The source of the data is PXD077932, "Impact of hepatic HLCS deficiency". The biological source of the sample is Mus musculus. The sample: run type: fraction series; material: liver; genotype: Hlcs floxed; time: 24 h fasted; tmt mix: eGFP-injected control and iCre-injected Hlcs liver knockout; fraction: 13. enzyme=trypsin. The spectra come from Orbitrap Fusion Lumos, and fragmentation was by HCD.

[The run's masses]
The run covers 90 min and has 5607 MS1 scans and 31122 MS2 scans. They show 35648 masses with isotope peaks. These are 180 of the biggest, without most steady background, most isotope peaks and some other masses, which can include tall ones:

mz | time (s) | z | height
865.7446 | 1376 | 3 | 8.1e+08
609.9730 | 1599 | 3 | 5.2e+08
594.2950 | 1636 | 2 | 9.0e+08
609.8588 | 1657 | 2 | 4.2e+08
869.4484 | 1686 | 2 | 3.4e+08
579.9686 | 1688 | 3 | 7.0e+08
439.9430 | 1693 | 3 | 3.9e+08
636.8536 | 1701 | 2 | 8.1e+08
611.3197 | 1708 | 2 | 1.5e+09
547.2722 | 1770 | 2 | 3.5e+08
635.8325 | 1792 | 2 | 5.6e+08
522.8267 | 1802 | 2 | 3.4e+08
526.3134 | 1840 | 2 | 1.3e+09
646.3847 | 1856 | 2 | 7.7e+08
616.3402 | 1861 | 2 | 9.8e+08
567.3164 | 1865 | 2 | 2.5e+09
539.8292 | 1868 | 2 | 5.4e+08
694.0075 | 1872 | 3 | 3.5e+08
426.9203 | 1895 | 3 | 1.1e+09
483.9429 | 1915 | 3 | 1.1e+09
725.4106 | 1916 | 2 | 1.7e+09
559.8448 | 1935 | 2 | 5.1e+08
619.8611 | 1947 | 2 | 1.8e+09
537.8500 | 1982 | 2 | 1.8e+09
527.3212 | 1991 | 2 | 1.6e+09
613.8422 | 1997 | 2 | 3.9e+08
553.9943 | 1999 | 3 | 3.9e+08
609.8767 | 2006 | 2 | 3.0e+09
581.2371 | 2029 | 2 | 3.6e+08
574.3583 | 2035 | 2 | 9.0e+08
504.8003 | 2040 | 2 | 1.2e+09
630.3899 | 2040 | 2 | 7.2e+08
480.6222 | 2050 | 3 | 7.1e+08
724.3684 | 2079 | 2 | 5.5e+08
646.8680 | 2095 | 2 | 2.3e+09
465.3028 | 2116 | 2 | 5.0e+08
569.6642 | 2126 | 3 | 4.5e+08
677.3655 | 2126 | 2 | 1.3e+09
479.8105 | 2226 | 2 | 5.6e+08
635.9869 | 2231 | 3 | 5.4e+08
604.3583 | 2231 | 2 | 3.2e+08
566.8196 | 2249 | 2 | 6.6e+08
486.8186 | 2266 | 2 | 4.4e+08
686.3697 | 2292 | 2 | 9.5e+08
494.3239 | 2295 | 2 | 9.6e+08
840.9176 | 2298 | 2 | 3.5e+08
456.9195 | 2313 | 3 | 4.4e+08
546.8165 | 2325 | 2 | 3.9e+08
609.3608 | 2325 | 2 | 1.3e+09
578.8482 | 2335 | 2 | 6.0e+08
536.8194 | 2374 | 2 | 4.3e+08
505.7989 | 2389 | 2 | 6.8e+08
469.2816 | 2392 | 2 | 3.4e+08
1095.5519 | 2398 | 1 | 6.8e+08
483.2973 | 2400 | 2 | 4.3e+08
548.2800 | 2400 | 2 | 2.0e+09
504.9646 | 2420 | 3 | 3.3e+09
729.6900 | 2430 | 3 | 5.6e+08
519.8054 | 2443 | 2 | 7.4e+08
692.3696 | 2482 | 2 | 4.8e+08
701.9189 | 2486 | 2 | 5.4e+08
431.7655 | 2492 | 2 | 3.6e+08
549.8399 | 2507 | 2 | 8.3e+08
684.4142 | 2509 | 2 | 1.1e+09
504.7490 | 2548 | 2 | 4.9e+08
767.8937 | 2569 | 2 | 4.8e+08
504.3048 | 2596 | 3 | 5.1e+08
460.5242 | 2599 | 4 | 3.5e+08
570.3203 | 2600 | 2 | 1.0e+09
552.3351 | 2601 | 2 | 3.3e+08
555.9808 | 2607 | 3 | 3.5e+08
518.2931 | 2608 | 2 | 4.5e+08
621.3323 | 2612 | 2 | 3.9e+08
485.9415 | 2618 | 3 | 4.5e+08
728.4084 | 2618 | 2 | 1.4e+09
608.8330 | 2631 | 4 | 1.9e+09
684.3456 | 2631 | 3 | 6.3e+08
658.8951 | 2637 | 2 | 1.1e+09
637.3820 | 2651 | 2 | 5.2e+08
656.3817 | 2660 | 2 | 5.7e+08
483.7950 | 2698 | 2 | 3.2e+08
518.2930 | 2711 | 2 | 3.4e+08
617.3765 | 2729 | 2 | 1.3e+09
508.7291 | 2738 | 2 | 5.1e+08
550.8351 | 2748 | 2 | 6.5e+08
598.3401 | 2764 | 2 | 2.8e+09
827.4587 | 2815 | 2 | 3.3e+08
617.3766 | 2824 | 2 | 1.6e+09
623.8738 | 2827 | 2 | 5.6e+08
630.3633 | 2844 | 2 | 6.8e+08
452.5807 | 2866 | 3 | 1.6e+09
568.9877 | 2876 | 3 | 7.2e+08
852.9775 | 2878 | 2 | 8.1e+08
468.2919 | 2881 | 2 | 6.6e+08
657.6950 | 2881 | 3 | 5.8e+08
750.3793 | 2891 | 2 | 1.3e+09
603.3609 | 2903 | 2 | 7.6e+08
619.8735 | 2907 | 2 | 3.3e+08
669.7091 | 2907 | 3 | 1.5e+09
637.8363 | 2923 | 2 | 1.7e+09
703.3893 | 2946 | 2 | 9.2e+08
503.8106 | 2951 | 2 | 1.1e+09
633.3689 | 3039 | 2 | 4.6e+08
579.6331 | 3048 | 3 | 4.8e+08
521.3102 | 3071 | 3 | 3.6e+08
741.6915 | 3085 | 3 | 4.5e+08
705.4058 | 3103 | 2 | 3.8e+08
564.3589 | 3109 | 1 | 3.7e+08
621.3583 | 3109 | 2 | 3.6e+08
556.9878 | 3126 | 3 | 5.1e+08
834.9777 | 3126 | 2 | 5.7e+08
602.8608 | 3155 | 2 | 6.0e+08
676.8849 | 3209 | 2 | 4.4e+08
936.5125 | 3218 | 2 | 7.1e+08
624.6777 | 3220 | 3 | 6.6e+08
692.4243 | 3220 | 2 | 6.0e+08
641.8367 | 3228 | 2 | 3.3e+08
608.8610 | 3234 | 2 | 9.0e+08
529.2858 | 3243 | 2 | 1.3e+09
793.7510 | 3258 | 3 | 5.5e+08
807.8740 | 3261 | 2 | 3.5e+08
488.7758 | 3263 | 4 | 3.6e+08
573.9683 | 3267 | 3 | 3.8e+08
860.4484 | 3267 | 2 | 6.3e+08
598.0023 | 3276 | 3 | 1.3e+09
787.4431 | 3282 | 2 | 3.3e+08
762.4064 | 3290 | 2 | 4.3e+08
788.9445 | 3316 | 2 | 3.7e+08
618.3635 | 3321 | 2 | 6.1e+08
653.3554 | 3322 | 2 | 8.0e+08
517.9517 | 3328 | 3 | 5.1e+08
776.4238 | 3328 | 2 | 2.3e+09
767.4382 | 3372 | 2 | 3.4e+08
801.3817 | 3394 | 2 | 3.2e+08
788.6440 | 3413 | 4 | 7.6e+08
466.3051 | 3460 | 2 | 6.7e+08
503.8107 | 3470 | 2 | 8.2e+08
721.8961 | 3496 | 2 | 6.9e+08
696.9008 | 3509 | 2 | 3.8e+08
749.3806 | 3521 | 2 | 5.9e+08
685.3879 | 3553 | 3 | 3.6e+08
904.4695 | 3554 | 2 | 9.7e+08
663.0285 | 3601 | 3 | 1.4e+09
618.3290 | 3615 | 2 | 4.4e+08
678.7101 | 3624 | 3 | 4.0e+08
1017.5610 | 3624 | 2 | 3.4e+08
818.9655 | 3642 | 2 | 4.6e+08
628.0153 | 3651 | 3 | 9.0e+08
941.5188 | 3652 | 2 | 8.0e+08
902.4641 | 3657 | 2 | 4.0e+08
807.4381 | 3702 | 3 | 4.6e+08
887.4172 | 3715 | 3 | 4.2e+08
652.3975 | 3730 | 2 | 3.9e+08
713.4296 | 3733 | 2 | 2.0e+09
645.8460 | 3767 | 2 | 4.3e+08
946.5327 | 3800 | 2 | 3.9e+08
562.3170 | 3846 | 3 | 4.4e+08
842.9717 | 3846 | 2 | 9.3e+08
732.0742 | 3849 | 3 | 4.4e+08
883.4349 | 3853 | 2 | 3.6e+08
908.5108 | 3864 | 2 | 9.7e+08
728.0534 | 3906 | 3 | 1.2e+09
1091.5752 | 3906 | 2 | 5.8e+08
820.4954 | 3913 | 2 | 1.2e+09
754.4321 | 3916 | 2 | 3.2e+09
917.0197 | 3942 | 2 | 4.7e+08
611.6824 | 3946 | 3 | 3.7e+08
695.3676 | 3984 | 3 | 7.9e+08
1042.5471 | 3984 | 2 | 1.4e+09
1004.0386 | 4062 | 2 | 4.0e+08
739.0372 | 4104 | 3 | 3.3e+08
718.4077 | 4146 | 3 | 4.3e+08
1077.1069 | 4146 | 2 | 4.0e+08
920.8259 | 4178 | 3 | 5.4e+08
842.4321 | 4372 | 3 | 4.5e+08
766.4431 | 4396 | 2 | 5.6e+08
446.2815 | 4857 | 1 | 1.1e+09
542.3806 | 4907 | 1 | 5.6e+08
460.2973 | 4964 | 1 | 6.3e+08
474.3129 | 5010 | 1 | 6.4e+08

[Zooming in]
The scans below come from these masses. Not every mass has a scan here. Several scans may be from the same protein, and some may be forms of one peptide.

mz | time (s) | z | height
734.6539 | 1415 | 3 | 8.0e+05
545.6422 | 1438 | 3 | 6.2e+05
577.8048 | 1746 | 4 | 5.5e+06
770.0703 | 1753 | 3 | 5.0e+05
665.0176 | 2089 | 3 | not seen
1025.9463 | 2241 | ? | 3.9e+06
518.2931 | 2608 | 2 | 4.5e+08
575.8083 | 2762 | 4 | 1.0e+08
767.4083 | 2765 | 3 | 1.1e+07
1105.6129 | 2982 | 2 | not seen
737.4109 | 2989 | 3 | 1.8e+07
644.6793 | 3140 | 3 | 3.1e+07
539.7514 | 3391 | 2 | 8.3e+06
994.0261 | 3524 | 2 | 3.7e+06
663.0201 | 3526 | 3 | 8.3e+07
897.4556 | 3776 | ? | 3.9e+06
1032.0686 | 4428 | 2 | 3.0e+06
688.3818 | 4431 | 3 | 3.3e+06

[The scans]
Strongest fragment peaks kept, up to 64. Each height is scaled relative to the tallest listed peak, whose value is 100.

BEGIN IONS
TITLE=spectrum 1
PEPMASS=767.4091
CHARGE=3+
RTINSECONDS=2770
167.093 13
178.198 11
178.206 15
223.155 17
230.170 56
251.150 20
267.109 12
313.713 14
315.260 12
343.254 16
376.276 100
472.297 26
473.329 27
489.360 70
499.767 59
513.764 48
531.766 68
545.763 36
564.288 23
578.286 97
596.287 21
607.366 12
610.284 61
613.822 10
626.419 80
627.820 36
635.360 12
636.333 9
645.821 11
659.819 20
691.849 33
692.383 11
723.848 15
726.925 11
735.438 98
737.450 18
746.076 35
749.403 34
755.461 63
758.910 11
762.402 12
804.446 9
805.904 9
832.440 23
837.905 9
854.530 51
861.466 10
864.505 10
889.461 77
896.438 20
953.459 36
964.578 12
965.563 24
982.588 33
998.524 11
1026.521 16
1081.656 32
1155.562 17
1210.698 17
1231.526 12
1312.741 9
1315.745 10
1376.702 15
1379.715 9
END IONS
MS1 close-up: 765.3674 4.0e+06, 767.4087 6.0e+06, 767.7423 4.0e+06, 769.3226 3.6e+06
First choice: [TMT6plex]-LEYGGM[Oxidation]GHEVQVEHIK[TMT6plex]
Est. probability: 99%
From: Carboxymethylenebutenolidase homolog (Cmbl, Q8R1G2)
Marked peaks: int HI-CO at 223.155, tag ion at 230.170, int HI at 251.150, int HE at 267.109, y3^2+ at 313.713, a1 at 315.260, b1 at 343.254, y1 at 376.276, b2 at 472.297, y2 at 489.360, b8^2+ at 545.763, a3 at 607.366, b9^2+ at 610.284, y3 at 626.419, b3 at 635.360, b10^2+ at 659.819, b4 at 692.383, b11^2+ at 723.848, y4-H2O at 737.450, parent-CH4SO^3+ at 746.076, b5 at 749.403, y4 at 755.461, b6-CH4SO at 832.440, b13^2+ at 837.905, y5 at 854.530, b7-CH4SO at 889.461, b6 at 896.438, b7 at 953.459, y6-H2O at 964.578, y6-NH3 at 965.563, y6 at 982.588, b8-CH4SO at 1026.521, y7 at 1081.656, b9-CH4SO at 1155.562, y8 at 1210.698

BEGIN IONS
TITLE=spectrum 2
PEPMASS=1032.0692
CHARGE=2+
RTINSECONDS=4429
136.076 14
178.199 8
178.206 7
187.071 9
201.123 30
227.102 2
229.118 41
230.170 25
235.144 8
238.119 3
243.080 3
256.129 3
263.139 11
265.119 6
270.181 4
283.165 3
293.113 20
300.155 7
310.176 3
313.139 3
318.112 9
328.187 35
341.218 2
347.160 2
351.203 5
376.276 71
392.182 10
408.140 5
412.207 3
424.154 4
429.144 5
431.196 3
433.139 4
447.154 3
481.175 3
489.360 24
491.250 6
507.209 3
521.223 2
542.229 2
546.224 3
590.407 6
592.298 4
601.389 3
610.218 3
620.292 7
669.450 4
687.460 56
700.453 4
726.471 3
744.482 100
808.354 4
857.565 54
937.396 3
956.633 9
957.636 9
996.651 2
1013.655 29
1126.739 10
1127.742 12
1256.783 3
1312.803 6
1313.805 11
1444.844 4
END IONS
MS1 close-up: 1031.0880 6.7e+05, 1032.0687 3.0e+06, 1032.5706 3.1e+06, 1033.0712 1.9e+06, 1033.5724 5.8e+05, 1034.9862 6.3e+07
First choice: DIVYEMGELGVLGPTIK[TMT6plex]
Est. probability: 99%
From: Glutaryl-CoA dehydrogenase, mitochondrial (Gcdh, Q60759)
Marked peaks: imm(Y) at 136.076, int GE at 187.071, a2 at 201.123, b2 at 229.118, tag ion at 230.170, int VY-CO at 235.144, int GPT-H2O at 238.119, int GPT at 256.129, int VY at 263.139, int YE-CO at 265.119, int LGV at 270.181, int YE at 293.113, int GEL at 300.155, b3-H2O at 310.176, int EMG at 318.112, b3 at 328.187, y1 at 376.276, int VYE at 392.182, int YEM at 424.154, int MGEL at 431.196, int EMGE at 447.154, int YEMG at 481.175, y2 at 489.360, b4 at 491.250, y3 at 590.407, a5 at 592.298, b5 at 620.292, y4-H2O at 669.450, y4 at 687.460, y5-H2O at 726.471, y5 at 744.482, b7 at 808.354, y6 at 857.565, b8 at 937.396, y7 at 956.633, y7 M+1 at 957.636, y8 at 1013.655, y9 at 1126.739, y9 M+1 at 1127.742, y11 at 1312.803

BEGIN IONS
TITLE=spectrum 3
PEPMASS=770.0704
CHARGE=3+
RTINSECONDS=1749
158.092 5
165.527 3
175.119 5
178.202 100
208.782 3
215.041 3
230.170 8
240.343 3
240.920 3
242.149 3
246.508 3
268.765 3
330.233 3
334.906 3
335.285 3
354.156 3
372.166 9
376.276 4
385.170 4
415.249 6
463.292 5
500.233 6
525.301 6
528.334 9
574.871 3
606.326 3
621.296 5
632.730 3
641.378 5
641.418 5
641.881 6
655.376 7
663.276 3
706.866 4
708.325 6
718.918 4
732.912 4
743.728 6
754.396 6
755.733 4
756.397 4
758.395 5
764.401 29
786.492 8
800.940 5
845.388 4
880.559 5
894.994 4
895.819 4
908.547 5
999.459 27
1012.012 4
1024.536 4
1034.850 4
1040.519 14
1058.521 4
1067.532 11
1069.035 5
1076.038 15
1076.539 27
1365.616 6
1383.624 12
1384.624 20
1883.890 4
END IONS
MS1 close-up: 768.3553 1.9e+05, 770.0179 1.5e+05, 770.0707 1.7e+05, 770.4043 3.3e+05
First choice: [TMT6plex]-GAGLLQRPGTEPGHSAGSSGSR
Est. probability: 90%
From: Glycolipid transfer protein domain-containing protein 2 (Gltpd2, Q8K0R6)
Marked peaks: y1-NH3 at 158.092, y1 at 175.119, tag ion at 230.170, int AGL at 242.149, a2 at 330.233, int PGTE at 385.170, b3 at 415.249, b7^2+ at 463.292, y11^2+ at 500.233, b4 at 528.334, y7 at 621.296, b5 at 641.418, b11^2+ at 655.376, y8 at 708.325, parent-NH3^3+ at 764.401, b14^2+ at 800.940, y9 at 845.388, b7-NH3 at 908.547, y11 at 999.459, y15-H2O at 1365.616, y15 at 1383.624, y15 M+1 at 1384.624

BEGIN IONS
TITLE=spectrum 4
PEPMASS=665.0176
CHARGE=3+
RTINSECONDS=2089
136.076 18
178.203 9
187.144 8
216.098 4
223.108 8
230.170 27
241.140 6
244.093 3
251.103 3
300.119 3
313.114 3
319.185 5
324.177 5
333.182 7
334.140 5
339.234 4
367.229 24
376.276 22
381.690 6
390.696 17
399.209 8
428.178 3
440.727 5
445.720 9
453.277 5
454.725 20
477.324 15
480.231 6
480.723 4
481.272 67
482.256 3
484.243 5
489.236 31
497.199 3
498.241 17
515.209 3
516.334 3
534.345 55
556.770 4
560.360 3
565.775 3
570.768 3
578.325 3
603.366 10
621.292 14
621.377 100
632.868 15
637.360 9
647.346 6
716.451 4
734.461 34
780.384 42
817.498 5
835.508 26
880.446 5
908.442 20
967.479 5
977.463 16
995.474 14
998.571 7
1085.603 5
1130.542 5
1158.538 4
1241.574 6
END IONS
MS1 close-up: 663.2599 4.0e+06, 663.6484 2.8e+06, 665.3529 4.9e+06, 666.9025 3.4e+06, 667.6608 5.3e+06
First choice: [TMT6plex]-HNPSN[Deamidated]QSYTLSGTK[TMT6plex]
Est. probability: 99%
From: Glutaryl-CoA dehydrogenase, mitochondrial (Gcdh, Q60759)
Marked peaks: imm(Y) at 136.076, int QS at 216.098, int SY-CO at 223.108, tag ion at 230.170, b2^2+ at 241.140, int N[Deamidated]Q at 244.093, int SY at 251.103, int PSN[Deamidated] at 300.119, b4-H2O^2+ at 324.177, b4^2+ at 333.182, a1 at 339.234, b1 at 367.229, y1 at 376.276, b5-H2O^2+ at 381.690, b5^2+ at 390.696, int PSN[Deamidated]Q at 428.178, b6-H2O^2+ at 445.720, a2 at 453.277, b6^2+ at 454.725, y2 at 477.324, b2 at 481.272, b7-H2O^2+ at 489.236, b7^2+ at 498.241, int PSN[Deamidated]QS at 515.209, y3-H2O at 516.334, y3 at 534.345, b8-H2O^2+ at 570.768, b3 at 578.325, y4-H2O at 603.366, b9-H2O^2+ at 621.292, y4 at 621.377, b4-H2O at 647.346, y5-H2O at 716.451, y5 at 734.461, b5 at 780.384, y6-H2O at 817.498, y6 at 835.508, a6 at 880.446, b6 at 908.442, a7 at 967.479, b7-H2O at 977.463, b7 at 995.474, y7 at 998.571, y8 at 1085.603, a8 at 1130.542, b8 at 1158.538, b9-H2O at 1241.574

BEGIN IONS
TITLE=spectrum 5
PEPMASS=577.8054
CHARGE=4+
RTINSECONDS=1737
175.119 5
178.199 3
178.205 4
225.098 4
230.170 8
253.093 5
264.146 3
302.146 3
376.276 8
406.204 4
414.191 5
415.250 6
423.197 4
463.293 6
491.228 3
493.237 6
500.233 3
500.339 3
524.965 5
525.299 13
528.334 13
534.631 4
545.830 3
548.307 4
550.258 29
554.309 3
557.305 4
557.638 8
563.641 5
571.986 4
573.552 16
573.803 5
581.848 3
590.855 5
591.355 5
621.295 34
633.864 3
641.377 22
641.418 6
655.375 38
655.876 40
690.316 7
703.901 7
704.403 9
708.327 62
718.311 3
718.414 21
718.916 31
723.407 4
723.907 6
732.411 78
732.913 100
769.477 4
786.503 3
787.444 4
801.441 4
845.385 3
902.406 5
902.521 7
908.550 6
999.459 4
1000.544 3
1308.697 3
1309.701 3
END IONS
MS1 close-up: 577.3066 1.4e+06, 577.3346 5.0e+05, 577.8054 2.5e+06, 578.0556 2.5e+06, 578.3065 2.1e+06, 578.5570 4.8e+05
Same neutral mass as scan 3, in a different charge state and at about the same time. Shared peaks include scan 3's b7^2+, b11^2+, y1, y7, y8, y9, y11 and y11^2+.
First choice: [TMT6plex]-GAGLLQRPGTEPGHSAGSSGSR
Est. probability: 99%
From: Glycolipid transfer protein domain-containing protein 2 (Gltpd2, Q8K0R6)
Marked peaks: y1 at 175.119, int HS at 225.098, tag ion at 230.170, y3-NH3 at 302.146, y4 at 406.204, y9-H2O^2+ at 414.191, b3 at 415.250, y9^2+ at 423.197, b7^2+ at 463.293, y11-H2O^2+ at 491.228, y5 at 493.237, y11^2+ at 500.233, a4 at 500.339, b4 at 528.334, y6 at 550.258, parent-NH3^4+ at 573.552, parent-NH3^4+ M+1 at 573.803, b10-H2O^2+ at 581.848, b10^2+ at 590.855, b10^2+ M+1 at 591.355, y7 at 621.295, b5 at 641.418, b11^2+ at 655.375, b11^2+ M+1 at 655.876, y8-H2O at 690.316, b12^2+ at 703.901, b12^2+ M+1 at 704.403, y8 at 708.327, b13-H2O^2+ at 723.407, b13-H2O^2+ M+1 at 723.907, b13^2+ at 732.411, b13^2+ M+1 at 732.913, b6 at 769.477, y9 at 845.385, y10 at 902.406, b7-NH3 at 908.550, y11 at 999.459

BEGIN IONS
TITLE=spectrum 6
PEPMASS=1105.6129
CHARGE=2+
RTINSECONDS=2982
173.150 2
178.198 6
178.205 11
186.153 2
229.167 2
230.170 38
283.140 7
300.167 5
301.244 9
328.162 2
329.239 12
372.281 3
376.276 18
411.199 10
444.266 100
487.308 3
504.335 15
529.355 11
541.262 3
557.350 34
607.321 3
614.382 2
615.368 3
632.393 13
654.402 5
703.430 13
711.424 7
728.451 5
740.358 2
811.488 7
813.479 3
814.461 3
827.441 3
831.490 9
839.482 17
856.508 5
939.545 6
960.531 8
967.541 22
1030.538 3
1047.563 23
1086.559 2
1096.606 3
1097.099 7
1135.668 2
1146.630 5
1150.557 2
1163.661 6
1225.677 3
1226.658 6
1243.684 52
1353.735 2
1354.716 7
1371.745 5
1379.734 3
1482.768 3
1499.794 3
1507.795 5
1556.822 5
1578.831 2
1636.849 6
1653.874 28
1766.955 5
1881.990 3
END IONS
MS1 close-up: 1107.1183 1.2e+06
First choice: [TMT6plex]-VDLPGQQPVSEQAQQK[TMT6plex]
Est. probability: 99%
From: Alpha-2-antiplasmin (Serpinf2, Q61247)
Marked peaks: tag ion at 230.170, int PGQ at 283.140, a1 at 301.244, int QAQ at 328.162, b1 at 329.239, y1 at 376.276, int PGQQ at 411.199, b2 at 444.266, y2-NH3 at 487.308, y2 at 504.335, a3 at 529.355, int PVSEQ at 541.262, b3 at 557.350, int PGQQPV at 607.321, y3-H2O at 614.382, y3-NH3 at 615.368, y3 at 632.393, b4 at 654.402, y4 at 703.430, b5 at 711.424, a6 at 811.488, y5-NH3 at 814.461, y13^2+ at 827.441, y5 at 831.490, b6 at 839.482, a7 at 939.545, y6 at 960.531, b7 at 967.541, y7-NH3 at 1030.538, y7 at 1047.563, parent-H2O^2+ at 1096.606, parent-NH3^2+ at 1097.099, a9 at 1135.668, y8 at 1146.630, b9 at 1163.661, y9-H2O at 1225.677, y9-NH3 at 1226.658, y9 at 1243.684, y10-H2O at 1353.735, y10-NH3 at 1354.716, y10 at 1371.745, b11 at 1379.734, y11-NH3 at 1482.768, y11 at 1499.794, b12 at 1507.795, y12 at 1556.822, b13 at 1578.831, y13-NH3 at 1636.849, y13 at 1653.874, y14 at 1766.955, y15 at 1881.990

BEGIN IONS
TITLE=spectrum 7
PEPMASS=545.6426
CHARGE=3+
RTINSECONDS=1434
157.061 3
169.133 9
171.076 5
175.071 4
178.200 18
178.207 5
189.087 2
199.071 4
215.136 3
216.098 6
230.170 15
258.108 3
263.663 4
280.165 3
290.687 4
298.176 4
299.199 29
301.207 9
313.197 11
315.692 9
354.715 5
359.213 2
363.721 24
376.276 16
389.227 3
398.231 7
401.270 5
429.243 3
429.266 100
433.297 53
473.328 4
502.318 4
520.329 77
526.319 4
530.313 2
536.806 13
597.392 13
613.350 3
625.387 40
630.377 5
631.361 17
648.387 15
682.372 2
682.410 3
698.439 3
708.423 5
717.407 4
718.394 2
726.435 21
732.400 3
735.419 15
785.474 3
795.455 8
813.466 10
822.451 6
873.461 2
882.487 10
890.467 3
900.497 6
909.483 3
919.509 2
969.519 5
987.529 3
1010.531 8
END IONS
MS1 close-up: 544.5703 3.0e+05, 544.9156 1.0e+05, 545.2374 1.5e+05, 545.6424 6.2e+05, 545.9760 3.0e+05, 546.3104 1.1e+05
First choice: [TMT6plex]-AQPVTSSSQSGK[TMT6plex]
Est. probability: 99%
From: GTPase IMAP family member 8 (Gimap8, Q75N62)
Marked peaks: int SS-H2O at 157.061, int TS-H2O at 171.076, int SS at 175.071, int TS at 189.087, int SQ at 216.098, tag ion at 230.170, int PVT-H2O at 280.165, int PVT at 298.176, b1 at 301.207, y4-H2O^2+ at 315.692, y1 at 376.276, a2 at 401.270, b2 at 429.266, y2 at 433.297, y3-H2O at 502.318, y3 at 520.329, b3 at 526.319, a4 at 597.392, b4 at 625.387, y4-H2O at 630.377, y4-NH3 at 631.361, y4 at 648.387, a5 at 698.439, b5-H2O at 708.423, y5-H2O at 717.407, y5-NH3 at 718.394, b5 at 726.435, y5 at 735.419, a6 at 785.474, b6-H2O at 795.455, b6 at 813.466, y6 at 822.451, b7-H2O at 882.487, b7 at 900.497, y7 at 909.483, b8-H2O at 969.519, b8 at 987.529, y8 at 1010.531

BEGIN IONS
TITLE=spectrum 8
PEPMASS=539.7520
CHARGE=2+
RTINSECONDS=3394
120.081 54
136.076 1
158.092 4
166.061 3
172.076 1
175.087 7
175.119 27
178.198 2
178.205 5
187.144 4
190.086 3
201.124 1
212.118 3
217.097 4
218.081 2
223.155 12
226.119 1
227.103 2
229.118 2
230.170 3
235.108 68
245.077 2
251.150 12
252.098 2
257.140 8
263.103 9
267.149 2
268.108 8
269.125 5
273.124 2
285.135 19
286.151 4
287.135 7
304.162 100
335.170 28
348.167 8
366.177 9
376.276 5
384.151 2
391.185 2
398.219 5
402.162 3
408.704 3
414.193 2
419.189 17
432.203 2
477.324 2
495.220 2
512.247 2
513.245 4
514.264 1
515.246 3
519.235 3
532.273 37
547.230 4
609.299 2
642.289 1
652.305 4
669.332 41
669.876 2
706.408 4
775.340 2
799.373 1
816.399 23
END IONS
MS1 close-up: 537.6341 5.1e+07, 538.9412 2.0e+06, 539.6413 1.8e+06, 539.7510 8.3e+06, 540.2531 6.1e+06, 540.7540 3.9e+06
First choice: DFFHLDER
Est. probability: 99%
From: Alpha-2-antiplasmin (Serpinf2, Q61247)
Marked peaks: imm(F) at 120.081, y1-NH3 at 158.092, y1 at 175.119, int LD-CO at 201.124, int HL-CO at 223.155, int LD at 229.118, a2 at 235.108, int DE at 245.077, int HL at 251.150, int FH-CO at 257.140, b2 at 263.103, int FH at 285.135, y2-H2O at 286.151, y2-NH3 at 287.135, y2 at 304.162, y5^2+ at 335.170, int HLD at 366.177, int FHL at 398.219, y3-NH3 at 402.162, y6^2+ at 408.704, y3 at 419.189, int FFH at 432.203, int HLDE at 495.220, int FHLD at 513.245, y4-H2O at 514.264, y4-NH3 at 515.246, a4 at 519.235, y4 at 532.273, b4 at 547.230, y5-NH3 at 652.305, y5 at 669.332, b6 at 775.340, y6-NH3 at 799.373, y6 at 816.399

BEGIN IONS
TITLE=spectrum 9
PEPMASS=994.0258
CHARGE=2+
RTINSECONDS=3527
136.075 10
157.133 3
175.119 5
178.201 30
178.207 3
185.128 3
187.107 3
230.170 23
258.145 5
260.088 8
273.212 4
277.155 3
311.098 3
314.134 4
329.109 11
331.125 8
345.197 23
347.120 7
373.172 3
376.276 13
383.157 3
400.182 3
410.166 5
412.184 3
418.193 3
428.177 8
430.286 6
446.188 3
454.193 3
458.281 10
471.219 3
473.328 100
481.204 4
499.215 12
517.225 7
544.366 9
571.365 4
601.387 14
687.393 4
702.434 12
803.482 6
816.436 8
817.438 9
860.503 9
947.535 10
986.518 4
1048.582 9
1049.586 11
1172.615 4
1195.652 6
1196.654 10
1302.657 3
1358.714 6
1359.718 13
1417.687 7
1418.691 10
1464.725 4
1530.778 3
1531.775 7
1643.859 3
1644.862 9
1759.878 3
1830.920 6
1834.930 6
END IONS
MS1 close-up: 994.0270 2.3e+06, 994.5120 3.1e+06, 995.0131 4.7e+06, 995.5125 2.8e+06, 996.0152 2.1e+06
First choice: [TMT6plex]-DILGGNGISDEYHVIR
Est. probability: 90%
From: Glutaryl-CoA dehydrogenase, mitochondrial (Gcdh, Q60759)
Marked peaks: imm(Y) at 136.075, y1 at 175.119, tag ion at 230.170, b1 at 345.197, a2 at 430.286, b2 at 458.281, b3 at 571.365, y5 at 687.393, y6 at 816.436

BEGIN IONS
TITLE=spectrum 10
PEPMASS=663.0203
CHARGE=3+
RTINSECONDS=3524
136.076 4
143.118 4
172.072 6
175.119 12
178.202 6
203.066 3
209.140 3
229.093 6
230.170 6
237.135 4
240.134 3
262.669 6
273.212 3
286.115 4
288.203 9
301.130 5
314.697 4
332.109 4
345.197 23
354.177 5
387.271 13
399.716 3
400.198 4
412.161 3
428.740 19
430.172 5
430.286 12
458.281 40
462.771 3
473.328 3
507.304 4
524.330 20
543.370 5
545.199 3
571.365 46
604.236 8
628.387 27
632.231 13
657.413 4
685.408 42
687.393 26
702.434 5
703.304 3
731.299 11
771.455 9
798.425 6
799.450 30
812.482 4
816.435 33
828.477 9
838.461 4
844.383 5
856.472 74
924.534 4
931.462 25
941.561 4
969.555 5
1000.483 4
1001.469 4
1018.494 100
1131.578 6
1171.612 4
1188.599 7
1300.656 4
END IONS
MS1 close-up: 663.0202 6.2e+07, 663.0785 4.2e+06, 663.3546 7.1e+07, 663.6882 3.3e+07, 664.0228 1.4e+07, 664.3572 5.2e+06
Same neutral mass as scan 9, in a different charge state and at about the same time. Recurring here: that scan's b1, b2, b3, y1, y5 and y6.
First choice: [TMT6plex]-DILGGNGISDEYHVIR
Est. probability: 99%
From: Glutaryl-CoA dehydrogenase, mitochondrial (Gcdh, Q60759)
Marked peaks: imm(Y) at 136.076, int GN at 172.072, y1 at 175.119, int SD at 203.066, int HV-CO at 209.140, int GGN at 229.093, tag ion at 230.170, int HV at 237.135, y4^2+ at 262.669, int GGNG at 286.115, y2 at 288.203, int YH at 301.130, int SDE at 332.109, b1 at 345.197, y3 at 387.271, y6-H2O^2+ at 399.716, int YHV at 400.198, int EYH-H2O at 412.161, int EYH at 430.172, a2 at 430.286, b2 at 458.281, y4-NH3 at 507.304, y4 at 524.330, a3 at 543.370, int DEYH at 545.199, b3 at 571.365, b4 at 628.387, a5 at 657.413, b5 at 685.408, y5 at 687.393, a6 at 771.455, y6-H2O at 798.425, b6 at 799.450, y6 at 816.435, a7 at 828.477, b7-H2O at 838.461, b7 at 856.472, y7 at 931.462, a8 at 941.561, b8 at 969.555, y8-H2O at 1000.483, y8-NH3 at 1001.469, y8 at 1018.494, y9 at 1131.578, b10 at 1171.612, y10 at 1188.599, b11 at 1300.656

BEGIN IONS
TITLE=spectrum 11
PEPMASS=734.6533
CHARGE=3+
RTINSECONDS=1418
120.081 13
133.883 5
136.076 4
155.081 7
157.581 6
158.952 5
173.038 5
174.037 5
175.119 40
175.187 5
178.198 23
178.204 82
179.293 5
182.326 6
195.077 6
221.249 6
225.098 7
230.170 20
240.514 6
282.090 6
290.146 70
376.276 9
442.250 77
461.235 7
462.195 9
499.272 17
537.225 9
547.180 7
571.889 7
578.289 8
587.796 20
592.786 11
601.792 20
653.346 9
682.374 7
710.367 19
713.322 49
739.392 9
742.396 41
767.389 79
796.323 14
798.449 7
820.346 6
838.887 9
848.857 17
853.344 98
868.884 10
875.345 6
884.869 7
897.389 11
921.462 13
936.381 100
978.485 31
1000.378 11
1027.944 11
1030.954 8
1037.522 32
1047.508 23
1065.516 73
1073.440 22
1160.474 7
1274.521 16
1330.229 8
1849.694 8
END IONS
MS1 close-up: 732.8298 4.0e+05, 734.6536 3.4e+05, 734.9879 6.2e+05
First choice: [TMT6plex]-PDGPGGGPGGSHM[Oxidation]GGNYGDDR
Est. probability: 99%
From: RNA-binding protein FUS (Fus, P56959)
Marked peaks: imm(Y) at 136.076, int GP at 155.081, y1 at 175.119, int SH at 225.098, tag ion at 230.170, y2 at 290.146, b2 at 442.250, y4 at 462.195, b3 at 499.272, b12-H2O^2+ at 592.786, b12^2+ at 601.792, b5 at 653.346, a6 at 682.374, b6 at 710.367, parent-CH4SO^3+ at 713.322, a7 at 739.392, b7 at 767.389, y7 at 796.323, y8 at 853.344, b9 at 921.462, y9-CH4SO at 936.381, b10 at 978.485, y9 at 1000.378, a11 at 1037.522, b11-H2O at 1047.508, b11 at 1065.516, y10-CH4SO at 1073.440, y11-CH4SO at 1160.474, y13-CH4SO at 1274.521

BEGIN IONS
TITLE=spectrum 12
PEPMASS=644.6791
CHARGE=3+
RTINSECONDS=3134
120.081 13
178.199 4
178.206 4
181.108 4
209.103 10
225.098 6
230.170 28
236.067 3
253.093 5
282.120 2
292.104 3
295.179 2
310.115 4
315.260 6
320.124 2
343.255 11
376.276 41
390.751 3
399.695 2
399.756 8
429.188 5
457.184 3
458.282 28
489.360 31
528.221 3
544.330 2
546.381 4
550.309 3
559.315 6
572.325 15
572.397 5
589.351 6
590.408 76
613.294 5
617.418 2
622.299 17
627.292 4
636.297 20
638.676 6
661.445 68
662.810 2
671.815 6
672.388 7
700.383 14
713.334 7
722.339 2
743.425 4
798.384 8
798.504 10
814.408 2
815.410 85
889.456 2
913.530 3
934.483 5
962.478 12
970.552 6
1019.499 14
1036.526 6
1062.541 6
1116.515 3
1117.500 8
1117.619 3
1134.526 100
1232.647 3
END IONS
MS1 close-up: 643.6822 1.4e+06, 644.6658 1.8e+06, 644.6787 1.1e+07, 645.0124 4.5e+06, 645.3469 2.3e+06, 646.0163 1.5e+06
First choice: [TMT6plex]-LDNQDFGDHATLK[TMT6plex]
Est. probability: 99%
From: Alpha-2-antiplasmin (Serpinf2, Q61247)
Marked peaks: imm(F) at 120.081, int HA-CO at 181.108, int HA at 209.103, int DH-CO at 225.098, tag ion at 230.170, int DH at 253.093, int GDH at 310.115, a1 at 315.260, int DFG at 320.124, b1 at 343.255, y1 at 376.276, y5-H2O^2+ at 390.751, y5^2+ at 399.756, int FGDH at 457.184, b2 at 458.282, y2 at 489.360, a3 at 544.330, y8-H2O^2+ at 550.309, y8^2+ at 559.315, b3 at 572.325, y3-H2O at 572.397, y3 at 590.408, b9-H2O^2+ at 627.292, b9^2+ at 636.297, parent-H2O^3+ at 638.676, y4 at 661.445, b10-H2O^2+ at 662.810, b10^2+ at 671.815, a4 at 672.388, b4 at 700.383, b11-H2O^2+ at 713.334, b11^2+ at 722.339, b5-NH3 at 798.384, y5 at 798.504, b5 at 815.410, y6 at 913.530, a6 at 934.483, b6 at 962.478, y7 at 970.552, b7 at 1019.499, b8-H2O at 1116.515, b8-NH3 at 1117.500, y8 at 1117.619, b8 at 1134.526, y9 at 1232.647

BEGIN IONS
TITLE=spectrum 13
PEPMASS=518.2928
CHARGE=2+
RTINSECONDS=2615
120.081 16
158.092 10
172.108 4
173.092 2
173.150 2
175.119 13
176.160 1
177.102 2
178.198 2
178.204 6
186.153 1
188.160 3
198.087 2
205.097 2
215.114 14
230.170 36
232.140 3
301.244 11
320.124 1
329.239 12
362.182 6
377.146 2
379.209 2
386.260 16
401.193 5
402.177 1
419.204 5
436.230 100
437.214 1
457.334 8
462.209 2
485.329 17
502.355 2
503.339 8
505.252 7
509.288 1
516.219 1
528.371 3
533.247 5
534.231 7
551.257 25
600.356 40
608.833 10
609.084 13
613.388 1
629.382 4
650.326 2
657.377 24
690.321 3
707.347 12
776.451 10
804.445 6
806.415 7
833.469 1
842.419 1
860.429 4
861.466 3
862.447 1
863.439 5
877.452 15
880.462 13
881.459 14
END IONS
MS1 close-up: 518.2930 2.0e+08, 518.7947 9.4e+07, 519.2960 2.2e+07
First choice: unknown

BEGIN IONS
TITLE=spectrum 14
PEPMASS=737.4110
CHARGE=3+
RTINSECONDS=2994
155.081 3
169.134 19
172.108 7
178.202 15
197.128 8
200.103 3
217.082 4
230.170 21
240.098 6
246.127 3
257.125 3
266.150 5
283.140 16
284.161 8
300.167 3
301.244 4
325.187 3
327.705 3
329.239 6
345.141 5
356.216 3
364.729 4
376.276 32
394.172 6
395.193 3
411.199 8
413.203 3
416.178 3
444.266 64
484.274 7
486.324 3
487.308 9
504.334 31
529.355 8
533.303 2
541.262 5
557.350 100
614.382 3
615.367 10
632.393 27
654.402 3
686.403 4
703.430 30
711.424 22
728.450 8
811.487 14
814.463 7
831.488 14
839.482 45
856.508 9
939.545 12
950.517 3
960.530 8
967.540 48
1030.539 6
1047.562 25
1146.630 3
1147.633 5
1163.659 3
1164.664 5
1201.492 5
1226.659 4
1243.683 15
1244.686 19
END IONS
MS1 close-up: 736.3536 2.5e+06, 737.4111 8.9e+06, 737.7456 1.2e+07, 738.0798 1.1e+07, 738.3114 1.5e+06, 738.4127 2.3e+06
Same neutral mass as scan 6, in a different charge state and at about the same time. Shared peaks include scan 6's y2, y3, y4, y5, y6, y7, y8 and y9.
First choice: [TMT6plex]-VDLPGQQPVSEQAQQK[TMT6plex]
Est. probability: 99%
From: Alpha-2-antiplasmin (Serpinf2, Q61247)
Marked peaks: int PG at 155.081, int PV-CO at 169.134, int QA-CO at 172.108, int PV at 197.128, int QA at 200.103, int SE at 217.082, tag ion at 230.170, int QQ at 257.125, int PVS-H2O at 266.150, int PGQ at 283.140, int PVS at 284.161, a1 at 301.244, int QPV at 325.187, b1 at 329.239, int SEQ at 345.141, y1 at 376.276, int PGQQ at 411.199, int PVSE at 413.203, int SEQA at 416.178, b2 at 444.266, y2-H2O at 486.324, y2-NH3 at 487.308, y2 at 504.334, a3 at 529.355, int PVSEQ at 541.262, b3 at 557.350, y3-H2O at 614.382, y3-NH3 at 615.367, y3 at 632.393, b4 at 654.402, y4-NH3 at 686.403, y4 at 703.430, b5 at 711.424, a6 at 811.487, y5-NH3 at 814.463, y5 at 831.488, b6 at 839.482, a7 at 939.545, b7-NH3 at 950.517, y6 at 960.530, b7 at 967.540, y7-NH3 at 1030.539, y7 at 1047.562, y8 at 1146.630, b9 at 1163.659, y9-NH3 at 1226.659, y9 at 1243.683, y9 M+1 at 1244.686

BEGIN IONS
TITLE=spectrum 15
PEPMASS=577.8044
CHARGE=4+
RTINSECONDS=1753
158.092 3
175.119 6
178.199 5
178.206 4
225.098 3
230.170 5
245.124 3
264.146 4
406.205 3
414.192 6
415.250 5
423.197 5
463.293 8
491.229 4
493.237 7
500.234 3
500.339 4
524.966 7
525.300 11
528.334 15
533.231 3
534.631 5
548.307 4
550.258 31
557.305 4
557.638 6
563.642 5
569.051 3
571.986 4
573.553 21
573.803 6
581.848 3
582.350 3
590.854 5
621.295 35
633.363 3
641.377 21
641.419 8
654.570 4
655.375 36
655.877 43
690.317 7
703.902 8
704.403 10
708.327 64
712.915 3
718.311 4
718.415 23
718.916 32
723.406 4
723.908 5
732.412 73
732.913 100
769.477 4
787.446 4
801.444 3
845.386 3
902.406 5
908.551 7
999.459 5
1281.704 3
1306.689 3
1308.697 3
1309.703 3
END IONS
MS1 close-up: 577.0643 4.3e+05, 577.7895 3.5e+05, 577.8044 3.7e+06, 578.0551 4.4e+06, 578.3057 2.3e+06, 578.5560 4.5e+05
Same neutral mass as scan 3, at another charge and at about the same time. Recurring here: that scan's b7^2+, b11^2+, y1, y7, y8, y9, y11 and y11^2+.
First choice: [TMT6plex]-GAGLLQRPGTEPGHSAGSSGSR
Est. probability: 99%
From: Glycolipid transfer protein domain-containing protein 2 (Gltpd2, Q8K0R6)
Marked peaks: y1-NH3 at 158.092, y1 at 175.119, int HS at 225.098, tag ion at 230.170, y2-NH3 at 245.124, y4 at 406.205, y9-H2O^2+ at 414.192, b3 at 415.250, y9^2+ at 423.197, b7^2+ at 463.293, y11-H2O^2+ at 491.229, y5 at 493.237, y11^2+ at 500.234, a4 at 500.339, b4 at 528.334, y6-NH3 at 533.231, y6 at 550.258, parent-NH3^4+ at 573.553, parent-NH3^4+ M+1 at 573.803, b10-H2O^2+ at 581.848, b10-H2O^2+ M+1 at 582.350, b10^2+ at 590.854, y7 at 621.295, b5 at 641.419, b11^2+ at 655.375, b11^2+ M+1 at 655.877, y8-H2O at 690.317, b12^2+ at 703.902, b12^2+ M+1 at 704.403, y8 at 708.327, b13-H2O^2+ at 723.406, b13-H2O^2+ M+1 at 723.908, b13^2+ at 732.412, b13^2+ M+1 at 732.913, b6 at 769.477, y9 at 845.386, y10 at 902.406, b7-NH3 at 908.551, y11 at 999.459

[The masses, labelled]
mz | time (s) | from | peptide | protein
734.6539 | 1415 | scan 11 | [TMT6plex]-PDGPGGGPGGSHM[Oxidation]GGNYGDDR | Fus
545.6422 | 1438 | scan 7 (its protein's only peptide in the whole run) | [TMT6plex]-AQPVTSSSQSGK[TMT6plex] | Gimap8 (rests on one peptide)
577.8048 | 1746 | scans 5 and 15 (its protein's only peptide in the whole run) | [TMT6plex]-GAGLLQRPGTEPGHSAGSSGSR | Gltpd2 (rests on one peptide)
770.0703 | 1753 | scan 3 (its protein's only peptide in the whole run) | [TMT6plex]-GAGLLQRPGTEPGHSAGSSGSR | Gltpd2 (rests on one peptide)
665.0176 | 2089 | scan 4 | [TMT6plex]-HNPSN[Deamidated]QSYTLSGTK[TMT6plex] | Gcdh
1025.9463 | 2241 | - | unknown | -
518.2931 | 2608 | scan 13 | unknown | -
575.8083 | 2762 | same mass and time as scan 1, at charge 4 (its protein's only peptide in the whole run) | [TMT6plex]-LEYGGM[Oxidation]GHEVQVEHIK[TMT6plex] | Cmbl (rests on one peptide)
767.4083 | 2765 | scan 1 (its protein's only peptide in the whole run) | [TMT6plex]-LEYGGM[Oxidation]GHEVQVEHIK[TMT6plex] | Cmbl (rests on one peptide)
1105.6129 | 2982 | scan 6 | [TMT6plex]-VDLPGQQPVSEQAQQK[TMT6plex] | Serpinf2
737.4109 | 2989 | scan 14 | [TMT6plex]-VDLPGQQPVSEQAQQK[TMT6plex] | Serpinf2
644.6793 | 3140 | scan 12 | [TMT6plex]-LDNQDFGDHATLK[TMT6plex] | Serpinf2
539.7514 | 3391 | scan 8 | DFFHLDER | Serpinf2
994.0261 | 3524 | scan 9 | [TMT6plex]-DILGGNGISDEYHVIR | Gcdh
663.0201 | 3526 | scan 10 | [TMT6plex]-DILGGNGISDEYHVIR | Gcdh
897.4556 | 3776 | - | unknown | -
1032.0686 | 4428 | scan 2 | DIVYEMGELGVLGPTIK[TMT6plex] | Gcdh
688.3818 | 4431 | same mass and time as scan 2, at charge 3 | DIVYEMGELGVLGPTIK[TMT6plex] | Gcdh

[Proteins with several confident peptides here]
- Scans 2, 4, 9 and 10: 3 peptides of Glutaryl-CoA dehydrogenase, mitochondrial (Gcdh, Q60759). These scans cover residues 95-111, 197-210 and 387-402 of its 438 residues.
- Scans 6, 8, 12 and 14: 3 peptides of Alpha-2-antiplasmin (Serpinf2, Q61247). These scans cover residues 28-43, 52-64 and 253-260 of its 491 residues.